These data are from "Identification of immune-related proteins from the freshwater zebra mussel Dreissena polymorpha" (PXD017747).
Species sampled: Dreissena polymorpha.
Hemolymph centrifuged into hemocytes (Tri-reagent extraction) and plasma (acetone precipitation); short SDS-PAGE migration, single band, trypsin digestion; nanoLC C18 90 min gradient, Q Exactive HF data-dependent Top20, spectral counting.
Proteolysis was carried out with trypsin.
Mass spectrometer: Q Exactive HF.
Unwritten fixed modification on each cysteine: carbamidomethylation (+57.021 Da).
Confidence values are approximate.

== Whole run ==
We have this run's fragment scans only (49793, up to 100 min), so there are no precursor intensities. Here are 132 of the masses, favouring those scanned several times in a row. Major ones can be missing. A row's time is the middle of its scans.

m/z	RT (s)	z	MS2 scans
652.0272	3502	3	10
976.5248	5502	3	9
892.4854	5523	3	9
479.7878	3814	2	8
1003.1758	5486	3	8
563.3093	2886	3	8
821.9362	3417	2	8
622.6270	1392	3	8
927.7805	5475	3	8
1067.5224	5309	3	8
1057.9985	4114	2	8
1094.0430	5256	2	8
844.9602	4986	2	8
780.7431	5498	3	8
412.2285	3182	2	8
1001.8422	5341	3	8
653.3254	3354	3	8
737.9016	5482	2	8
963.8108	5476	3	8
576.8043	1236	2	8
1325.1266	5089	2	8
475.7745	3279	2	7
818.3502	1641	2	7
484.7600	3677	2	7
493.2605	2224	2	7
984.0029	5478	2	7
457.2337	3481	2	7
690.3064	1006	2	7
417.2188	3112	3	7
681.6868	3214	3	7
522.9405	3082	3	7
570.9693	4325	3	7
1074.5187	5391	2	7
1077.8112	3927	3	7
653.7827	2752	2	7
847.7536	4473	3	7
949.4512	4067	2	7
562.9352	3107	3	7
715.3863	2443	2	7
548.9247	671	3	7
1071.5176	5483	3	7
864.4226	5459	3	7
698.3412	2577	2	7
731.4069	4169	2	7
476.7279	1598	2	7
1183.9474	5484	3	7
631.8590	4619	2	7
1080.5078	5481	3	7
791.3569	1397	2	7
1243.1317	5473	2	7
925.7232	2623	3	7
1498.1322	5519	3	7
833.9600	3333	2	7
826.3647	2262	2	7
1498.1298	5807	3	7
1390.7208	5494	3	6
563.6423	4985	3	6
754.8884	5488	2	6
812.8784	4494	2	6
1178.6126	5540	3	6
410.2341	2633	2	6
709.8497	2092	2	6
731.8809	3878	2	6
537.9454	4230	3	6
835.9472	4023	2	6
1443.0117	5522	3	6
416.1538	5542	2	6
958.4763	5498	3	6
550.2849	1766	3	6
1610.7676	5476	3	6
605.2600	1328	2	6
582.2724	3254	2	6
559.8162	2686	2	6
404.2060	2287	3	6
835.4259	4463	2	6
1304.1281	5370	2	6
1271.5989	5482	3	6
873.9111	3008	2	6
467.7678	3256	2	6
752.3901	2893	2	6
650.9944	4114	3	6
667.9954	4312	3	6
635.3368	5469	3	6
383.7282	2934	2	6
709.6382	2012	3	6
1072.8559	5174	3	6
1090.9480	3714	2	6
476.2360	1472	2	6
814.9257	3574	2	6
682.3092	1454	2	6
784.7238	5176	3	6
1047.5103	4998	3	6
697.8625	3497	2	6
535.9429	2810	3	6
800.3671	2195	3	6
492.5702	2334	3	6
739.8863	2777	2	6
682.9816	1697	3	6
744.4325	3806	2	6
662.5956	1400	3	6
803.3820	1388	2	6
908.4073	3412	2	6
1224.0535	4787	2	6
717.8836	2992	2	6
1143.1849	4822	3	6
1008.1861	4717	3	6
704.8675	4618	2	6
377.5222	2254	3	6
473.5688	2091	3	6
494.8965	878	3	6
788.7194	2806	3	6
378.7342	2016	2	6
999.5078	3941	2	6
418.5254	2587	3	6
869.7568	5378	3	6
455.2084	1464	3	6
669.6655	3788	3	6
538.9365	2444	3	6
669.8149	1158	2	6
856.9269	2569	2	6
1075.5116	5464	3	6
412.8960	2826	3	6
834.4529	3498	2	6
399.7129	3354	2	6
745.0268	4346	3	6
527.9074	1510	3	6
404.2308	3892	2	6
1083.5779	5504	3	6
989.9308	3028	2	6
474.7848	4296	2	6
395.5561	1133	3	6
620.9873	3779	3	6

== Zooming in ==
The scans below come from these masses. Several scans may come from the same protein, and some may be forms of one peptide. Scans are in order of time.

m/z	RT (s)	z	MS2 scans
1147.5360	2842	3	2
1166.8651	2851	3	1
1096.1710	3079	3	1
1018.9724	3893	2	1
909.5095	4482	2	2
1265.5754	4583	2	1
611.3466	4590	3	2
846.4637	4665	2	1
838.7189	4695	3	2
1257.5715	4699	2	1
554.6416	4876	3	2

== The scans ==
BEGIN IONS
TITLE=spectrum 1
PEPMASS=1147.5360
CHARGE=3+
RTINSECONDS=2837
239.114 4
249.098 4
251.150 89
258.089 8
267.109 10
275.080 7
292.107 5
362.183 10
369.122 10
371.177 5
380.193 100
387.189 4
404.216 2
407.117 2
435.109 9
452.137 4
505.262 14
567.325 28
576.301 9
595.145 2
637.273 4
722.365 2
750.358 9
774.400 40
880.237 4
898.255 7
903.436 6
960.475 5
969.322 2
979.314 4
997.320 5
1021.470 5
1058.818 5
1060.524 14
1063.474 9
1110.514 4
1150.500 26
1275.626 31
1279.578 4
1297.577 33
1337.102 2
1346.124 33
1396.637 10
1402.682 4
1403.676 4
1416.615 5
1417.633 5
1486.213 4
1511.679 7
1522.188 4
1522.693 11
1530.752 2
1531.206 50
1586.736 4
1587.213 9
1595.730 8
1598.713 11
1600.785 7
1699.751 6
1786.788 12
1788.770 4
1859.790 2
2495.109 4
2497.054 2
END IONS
Proposed peptide: LHEPCLPAQCDAEYRPLDTHFHADTYKR (fairly high, 90%)
Annotation:
  239.114 internal TH
  249.098 internal HE-H2O
  251.150 b2+
  258.089 internal PC
  267.109 internal HE
  362.183 b3-H2O+
  371.177 internal PCL
  380.193 b3+
  567.325 y4+
  637.273 b5+
  722.365 a6+
  750.358 b6+
  960.475 y15++
  1060.524 y17++
  1275.626 y10+
  1337.102 y22-H2O++
  1346.124 y22++
  1522.188 y25-H2O++
  1522.693 y25-NH3++
  1531.206 y25++
  1586.736 y26-H2O++
  1587.213 y26-NH3++
  1595.730 y26++
  1600.785 y13+
Likely interfering peptide: CGGCCTSDVFSCEPTATQEK [z=2] - b3+ 275.080, y3+ 404.216, b4+ 435.109, y4+ 505.262, y5+ 576.301, b5+ 595.145, y7+ 774.400, b8+ 898.255, y8+ 903.436, b9+ 997.320, y9+ 1063.474, y10+ 1150.500, y11+ 1297.577, y12+ 1396.637, y13+ 1511.679, y15+ 1699.751, y16+ 1859.790

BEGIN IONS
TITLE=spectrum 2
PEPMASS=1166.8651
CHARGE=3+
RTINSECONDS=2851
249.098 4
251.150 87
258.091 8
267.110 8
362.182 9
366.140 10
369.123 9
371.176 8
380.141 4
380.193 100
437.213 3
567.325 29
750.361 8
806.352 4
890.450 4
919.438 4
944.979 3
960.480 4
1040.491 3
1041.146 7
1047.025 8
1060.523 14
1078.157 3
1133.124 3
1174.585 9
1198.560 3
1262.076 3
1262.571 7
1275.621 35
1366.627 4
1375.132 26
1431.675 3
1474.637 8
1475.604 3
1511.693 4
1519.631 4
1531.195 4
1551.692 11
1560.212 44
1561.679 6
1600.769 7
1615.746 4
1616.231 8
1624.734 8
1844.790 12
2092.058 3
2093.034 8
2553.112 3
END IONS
Proposed peptide: unidentified

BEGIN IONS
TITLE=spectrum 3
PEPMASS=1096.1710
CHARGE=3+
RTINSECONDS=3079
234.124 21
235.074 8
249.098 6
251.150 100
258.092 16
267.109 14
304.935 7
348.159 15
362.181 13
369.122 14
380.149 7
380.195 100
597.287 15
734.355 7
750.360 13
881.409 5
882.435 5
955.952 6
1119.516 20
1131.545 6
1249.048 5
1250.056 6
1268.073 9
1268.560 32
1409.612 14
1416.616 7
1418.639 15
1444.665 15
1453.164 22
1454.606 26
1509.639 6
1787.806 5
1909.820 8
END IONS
Proposed peptide: LHEPCLPAQCDAEYRPLDTHFHADTYK with an M+2 precursor (fairly high, 90%)
Annotation:
  249.098 internal HE-H2O
  251.150 b2+
  258.092 internal PC
  267.109 internal HE
  362.181 b3-H2O+
  380.195 b3+
  597.287 y5+
  734.355 y6+
  750.360 b6+
  881.409 y7+
  882.435 y14++
  1119.516 y9+
  1268.073 y21++
  1444.665 y12+
  1453.164 y24++

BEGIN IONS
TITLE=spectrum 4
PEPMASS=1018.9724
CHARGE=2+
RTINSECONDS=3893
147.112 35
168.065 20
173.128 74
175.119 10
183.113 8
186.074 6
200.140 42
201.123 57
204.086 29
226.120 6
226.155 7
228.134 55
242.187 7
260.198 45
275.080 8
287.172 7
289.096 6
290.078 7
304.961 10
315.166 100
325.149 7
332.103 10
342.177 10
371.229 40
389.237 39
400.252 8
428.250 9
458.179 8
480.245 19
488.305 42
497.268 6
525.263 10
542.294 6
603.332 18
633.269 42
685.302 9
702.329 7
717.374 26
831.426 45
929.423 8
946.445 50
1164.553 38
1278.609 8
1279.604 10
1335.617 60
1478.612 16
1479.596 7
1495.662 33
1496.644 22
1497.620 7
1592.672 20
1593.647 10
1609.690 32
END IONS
Proposed peptide: SLNLNCGNFADNNDVELK (high, 99%)
Annotation:
  147.112 y1+
  173.128 a2+
  183.113 b2-H2O+
  200.140 internal LN-CO
  201.123 b2+
  228.134 internal LN
  242.187 y2-H2O+
  260.198 y2+
  275.080 internal NC
  287.172 a3+
  315.166 b3+
  332.103 internal NCG
  342.177 internal NLN
  371.229 y3-H2O+
  389.237 y3+
  400.252 a4+
  428.250 b4+
  488.305 y4+
  525.263 b5-NH3+
  542.294 b5+
  603.332 y5+
  685.302 b6-NH3+
  702.329 b6+
  717.374 y6+
  831.426 y7+
  929.423 y8-NH3+
  946.445 y8+
  1164.553 y10+
  1278.609 y11+
  1279.604 y11+ iso1
  1335.617 y12+
  1478.612 y13-NH3+
  1495.662 y13+
  1592.672 y14-NH3+
  1609.690 y14+

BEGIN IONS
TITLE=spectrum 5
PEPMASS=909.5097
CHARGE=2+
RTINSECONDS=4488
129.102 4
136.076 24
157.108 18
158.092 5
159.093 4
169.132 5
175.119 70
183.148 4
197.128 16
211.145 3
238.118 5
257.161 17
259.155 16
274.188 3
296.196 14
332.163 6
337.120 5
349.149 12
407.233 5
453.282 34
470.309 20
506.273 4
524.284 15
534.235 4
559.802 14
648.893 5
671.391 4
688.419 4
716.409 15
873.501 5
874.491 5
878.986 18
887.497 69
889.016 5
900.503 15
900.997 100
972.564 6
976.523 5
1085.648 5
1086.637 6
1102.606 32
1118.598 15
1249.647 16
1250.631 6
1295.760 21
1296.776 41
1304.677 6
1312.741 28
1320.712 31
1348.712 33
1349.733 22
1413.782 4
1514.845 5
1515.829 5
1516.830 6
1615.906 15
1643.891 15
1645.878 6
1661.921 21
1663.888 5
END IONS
Proposed peptide: RFTTPLPYAAMVPVVR (high, 99%)
Annotation:
  136.076 Y immonium
  157.108 y1-H2O+
  158.092 y1-NH3+
  169.132 internal VP-CO
  175.119 y1+
  183.148 internal PL-CO
  197.128 internal VP
  211.145 internal PL
  257.161 y2-NH3+
  274.188 y2+
  296.196 internal VPV
  332.163 internal PYA
  453.282 y4-NH3+
  470.309 y4+
  506.273 b4+
  524.284 b9++
  534.235 internal PYAAM
  559.802 b10++
  688.419 a6+
  716.409 b6+
  900.503 p-H2O++
  900.997 p-NH3++
  976.523 b8+
  1102.606 y10+
  1118.598 b10+
  1249.647 b11+
  1312.741 y12+
  1320.712 a12+
  1348.712 b12+
  1413.782 y13+
  1514.845 y14+
  1615.906 a15+
  1643.891 b15+
  1661.921 y15+

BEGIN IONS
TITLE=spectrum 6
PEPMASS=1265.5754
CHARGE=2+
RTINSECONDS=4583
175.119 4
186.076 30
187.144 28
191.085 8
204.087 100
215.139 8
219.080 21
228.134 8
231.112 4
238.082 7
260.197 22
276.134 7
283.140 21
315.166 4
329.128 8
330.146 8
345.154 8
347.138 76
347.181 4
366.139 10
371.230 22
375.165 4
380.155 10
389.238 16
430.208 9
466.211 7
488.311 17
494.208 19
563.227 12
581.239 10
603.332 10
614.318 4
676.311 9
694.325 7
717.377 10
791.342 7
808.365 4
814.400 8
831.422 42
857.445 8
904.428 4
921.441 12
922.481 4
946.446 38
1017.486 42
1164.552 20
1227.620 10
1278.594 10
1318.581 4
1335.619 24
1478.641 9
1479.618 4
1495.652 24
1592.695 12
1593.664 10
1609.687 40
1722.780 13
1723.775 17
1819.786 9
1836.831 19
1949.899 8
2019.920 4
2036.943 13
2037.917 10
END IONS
Compared with scan 4, the neutral mass is about 493.21 Da heavier. Shared peaks include that scan's y6+, y7+, y8+, y10+, y11+, y12+, y13+ and y14+. Shifted by that mass: scan 4's b2+ to 694.325 (b6+ here), b3+ to 808.365 (b7+ here), b4+ to 921.441 (b8+ here).
Proposed peptide: M(ox)AQFSLNLNCGNFADNNDVELK (high, 99%)
Annotation:
  191.085 a2+
  219.080 b2+
  228.134 internal LN
  260.197 y2+
  276.134 internal QF
  283.140 b3-CH4SO+
  315.166 internal SLN
  329.128 b3-H2O+
  347.138 b3+
  371.230 y3-H2O+
  389.238 y3+
  430.208 b4-CH4SO+
  466.211 a4+
  488.311 y4+
  494.208 b4+
  563.227 b5-H2O+
  581.239 b5+
  603.332 y5+
  676.311 b6-H2O+
  694.325 b6+
  717.377 y6+
  791.342 b7-NH3+
  808.365 b7+
  814.400 y7-NH3+
  831.422 y7+
  857.445 b8-CH4SO+
  904.428 b8-NH3+
  921.441 b8+
  946.446 y8+
  1017.486 y9+
  1164.552 y10+
  1278.594 y11+
  1318.581 y12-NH3+
  1335.619 y12+
  1495.652 y13+
  1609.687 y14+
  1722.780 y15+
  1723.775 y15+ iso1
  1819.786 y16-NH3+
  1836.831 y16+
  1949.899 y17+
  2019.920 y18-NH3+
  2036.943 y18+

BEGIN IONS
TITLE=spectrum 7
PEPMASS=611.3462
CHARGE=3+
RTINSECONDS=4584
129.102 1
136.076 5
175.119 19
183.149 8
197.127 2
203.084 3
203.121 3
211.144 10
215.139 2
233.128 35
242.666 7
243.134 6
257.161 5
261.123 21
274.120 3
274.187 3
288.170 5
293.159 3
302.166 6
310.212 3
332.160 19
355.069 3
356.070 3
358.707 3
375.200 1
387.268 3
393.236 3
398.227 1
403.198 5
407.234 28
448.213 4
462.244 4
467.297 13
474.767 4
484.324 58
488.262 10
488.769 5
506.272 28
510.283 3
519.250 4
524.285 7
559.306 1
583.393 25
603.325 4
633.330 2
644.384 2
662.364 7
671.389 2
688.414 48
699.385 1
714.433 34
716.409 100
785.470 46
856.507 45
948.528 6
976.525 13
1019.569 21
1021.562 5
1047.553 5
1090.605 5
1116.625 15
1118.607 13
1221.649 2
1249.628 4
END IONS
Proposed peptide: no peptide assigned

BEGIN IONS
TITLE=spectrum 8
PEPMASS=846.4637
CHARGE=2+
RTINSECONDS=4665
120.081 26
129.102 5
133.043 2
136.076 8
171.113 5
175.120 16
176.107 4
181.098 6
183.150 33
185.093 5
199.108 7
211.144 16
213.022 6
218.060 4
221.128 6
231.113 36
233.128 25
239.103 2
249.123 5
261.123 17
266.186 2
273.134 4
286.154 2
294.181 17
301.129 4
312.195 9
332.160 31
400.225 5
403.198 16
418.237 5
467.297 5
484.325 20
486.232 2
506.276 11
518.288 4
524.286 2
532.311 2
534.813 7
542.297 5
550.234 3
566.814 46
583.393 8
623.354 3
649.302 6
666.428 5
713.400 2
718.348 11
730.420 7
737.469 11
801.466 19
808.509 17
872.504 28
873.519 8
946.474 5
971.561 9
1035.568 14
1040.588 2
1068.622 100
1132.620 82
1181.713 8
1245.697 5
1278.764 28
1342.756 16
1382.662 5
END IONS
Proposed peptide: no peptide assigned

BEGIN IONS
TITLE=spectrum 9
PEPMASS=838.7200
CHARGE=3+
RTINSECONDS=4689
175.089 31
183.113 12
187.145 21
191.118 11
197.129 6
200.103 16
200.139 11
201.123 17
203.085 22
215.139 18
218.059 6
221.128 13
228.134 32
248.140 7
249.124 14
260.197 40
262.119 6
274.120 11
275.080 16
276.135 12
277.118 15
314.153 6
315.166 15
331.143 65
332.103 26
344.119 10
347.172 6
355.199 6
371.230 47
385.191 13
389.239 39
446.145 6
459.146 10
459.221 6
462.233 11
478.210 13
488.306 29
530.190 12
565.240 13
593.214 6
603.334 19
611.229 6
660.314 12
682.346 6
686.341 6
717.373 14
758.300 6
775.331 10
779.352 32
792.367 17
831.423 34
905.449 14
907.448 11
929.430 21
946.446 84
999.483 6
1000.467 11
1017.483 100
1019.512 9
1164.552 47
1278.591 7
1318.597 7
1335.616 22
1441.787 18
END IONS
Compared with scan 6, this peptide measures about 16.00 Da lighter. Recurring here: that scan's y5+, y6+, y7+, y8+, y9+, y10+, y11+ and y12+. Moved by the same mass: that scan's b2+ to 203.085, b3+ to 331.143, b4+ to 478.210, b5+ to 565.240, b7+ to 792.367.
Proposed peptide: MAQFSLNLNCGNFADNNDVELK (high, 99%)
Annotation:
  175.089 a2+
  183.113 internal SL-H2O
  200.103 internal AQ
  200.139 internal LN-CO
  201.123 internal SL
  203.085 b2+
  218.059 internal CG
  228.134 internal LN
  248.140 internal QF-CO
  260.197 y2+
  262.119 internal NF
  275.080 internal NC
  276.135 internal QF
  315.166 internal SLN
  331.143 b3+
  332.103 internal NCG
  344.119 internal DNN
  347.172 internal AQF
  371.230 y3-H2O+
  389.239 y3+
  446.145 internal NCGN
  459.146 internal DNND
  462.233 internal FSLN
  478.210 b4+
  488.306 y4+
  565.240 b5+
  603.334 y5+
  660.314 b6-H2O+
  717.373 y6+
  775.331 b7-NH3+
  792.367 b7+
  831.423 y7+
  905.449 b8+
  929.430 y8-NH3+
  946.446 y8+
  999.483 y9-H2O+
  1000.467 y9-NH3+
  1017.483 y9+
  1019.512 b9+
  1164.552 y10+
  1278.591 y11+
  1318.597 y12-NH3+
  1335.616 y12+

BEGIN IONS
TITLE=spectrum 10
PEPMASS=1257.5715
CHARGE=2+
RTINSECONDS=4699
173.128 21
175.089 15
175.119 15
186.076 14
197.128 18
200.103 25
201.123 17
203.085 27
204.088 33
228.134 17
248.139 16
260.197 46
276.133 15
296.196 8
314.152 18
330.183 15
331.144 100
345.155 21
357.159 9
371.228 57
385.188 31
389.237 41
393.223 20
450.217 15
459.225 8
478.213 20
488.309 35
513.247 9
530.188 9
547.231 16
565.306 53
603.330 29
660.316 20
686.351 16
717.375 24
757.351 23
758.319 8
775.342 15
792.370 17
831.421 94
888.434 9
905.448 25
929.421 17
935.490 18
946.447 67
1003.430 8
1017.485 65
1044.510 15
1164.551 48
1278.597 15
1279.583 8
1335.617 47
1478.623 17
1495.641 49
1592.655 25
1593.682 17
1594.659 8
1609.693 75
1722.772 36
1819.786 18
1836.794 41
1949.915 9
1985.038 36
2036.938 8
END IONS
The same neutral mass as scan 9, in a different charge state and at about the same time. Shared peaks include that scan's y5+, y6+, y7+, y8+, y9+, y10+, y11+ and y12+.
Proposed peptide: MAQFSLNLNCGNFADNNDVELK (high, 99%)
Annotation:
  173.128 internal SL-CO
  175.089 a2+
  200.103 internal AQ
  201.123 internal SL
  203.085 b2+
  228.134 internal LN
  248.139 internal QF-CO
  260.197 y2+
  276.133 internal QF
  331.144 b3+
  371.228 y3-H2O+
  389.237 y3+
  450.217 a4+
  478.213 b4+
  488.309 y4+
  547.231 b5-H2O+
  603.330 y5+
  660.316 b6-H2O+
  717.375 y6+
  775.342 b7-NH3+
  792.370 b7+
  831.421 y7+
  888.434 b8-NH3+
  905.448 b8+
  929.421 y8-NH3+
  946.447 y8+
  1017.485 y9+
  1164.551 y10+
  1278.597 y11+
  1335.617 y12+
  1478.623 y13-NH3+
  1495.641 y13+
  1592.655 y14-NH3+
  1609.693 y14+
  1722.772 y15+
  1819.786 y16-NH3+
  1836.794 y16+
  1949.915 y17+
  2036.938 y18+

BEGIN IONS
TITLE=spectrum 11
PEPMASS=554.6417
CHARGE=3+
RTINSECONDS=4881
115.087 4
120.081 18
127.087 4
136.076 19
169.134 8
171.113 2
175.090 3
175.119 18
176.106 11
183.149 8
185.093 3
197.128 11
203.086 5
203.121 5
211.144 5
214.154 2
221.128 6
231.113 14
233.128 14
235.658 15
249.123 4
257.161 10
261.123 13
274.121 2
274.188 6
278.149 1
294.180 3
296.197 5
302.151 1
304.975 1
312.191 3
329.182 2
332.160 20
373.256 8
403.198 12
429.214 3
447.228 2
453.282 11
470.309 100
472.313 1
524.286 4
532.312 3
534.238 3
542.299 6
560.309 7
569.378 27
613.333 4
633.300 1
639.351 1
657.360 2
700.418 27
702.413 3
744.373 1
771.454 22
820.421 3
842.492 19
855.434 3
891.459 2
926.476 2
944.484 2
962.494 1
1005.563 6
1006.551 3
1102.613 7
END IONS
Relative to scan 5, this peptide measures about 156.10 Da lighter. Shared peaks include scan 5's y1+, y2+, y4+ and y10+. Moved by the same mass: scan 5's b6+ to 560.309 (b5+ here), b8+ to 820.421 (b7+ here), b10+ to 962.494 (b9+ here).
Proposed peptide: FTTPLPYAAMVPVVR (high, 99%)
Annotation:
  120.081 F immonium
  136.076 Y immonium
  169.134 internal VP-CO
  175.090 internal AM-CO
  175.119 y1+
  183.149 internal PL-CO
  197.128 internal VP
  203.086 internal AM
  211.144 internal PL
  221.128 a2+
  231.113 b2-H2O+
  233.128 internal PY-CO
  235.658 y4++
  249.123 b2+
  257.161 y2-NH3+
  261.123 internal PY
  274.121 internal AAM
  274.188 y2+
  294.180 internal TPL-H2O
  296.197 internal VPV
  312.191 internal TPL
  332.160 b3-H2O+
  373.256 y3+
  403.198 internal PYAA
  429.214 b4-H2O+
  447.228 b4+
  453.282 y4-NH3+
  470.309 y4+
  532.312 a5+
  534.238 internal PYAAM
  542.299 b5-H2O+
  560.309 b5+
  569.378 y5+
  613.333 internal PLPYAA
  639.351 b6-H2O+
  657.360 b6+
  700.418 y6+
  771.454 y7+
  820.421 b7+
  842.492 y8+
  891.459 b8+
  944.484 b9-H2O+
  962.494 b9+
  1005.563 y9+
  1102.613 y10+

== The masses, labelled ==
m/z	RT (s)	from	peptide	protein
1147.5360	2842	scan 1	LHEPCLPAQCDAEYRPLDTHFHADTYKR	Reelin (A0A9D4RW06)
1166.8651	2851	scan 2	no label	-
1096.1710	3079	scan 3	LHEPCLPAQCDAEYRPLDTHFHADTYK with an M+2 precursor	Reelin (A0A9D4RW06)
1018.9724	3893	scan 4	SLNLNCGNFADNNDVELK	Reelin (A0A9D4RW06)
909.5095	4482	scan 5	RFTTPLPYAAMVPVVR	Reelin (A0A9D4RW06)
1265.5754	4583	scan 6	M(ox)AQFSLNLNCGNFADNNDVELK	Reelin (A0A9D4RW06)
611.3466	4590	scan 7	no label	-
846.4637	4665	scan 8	no label	-
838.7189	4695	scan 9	MAQFSLNLNCGNFADNNDVELK	Reelin (A0A9D4RW06)
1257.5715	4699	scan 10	MAQFSLNLNCGNFADNNDVELK	Reelin (A0A9D4RW06)
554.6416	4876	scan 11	FTTPLPYAAMVPVVR	Reelin (A0A9D4RW06)

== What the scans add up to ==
- Scans 1, 3, 4, 5, 6, 9, 10 and 11: 6 peptides of Reelin (DPMN_004902, A0A9D4RW06). These scans cover residues 687-708, 720-747 and 750-765 of its 1178 residues.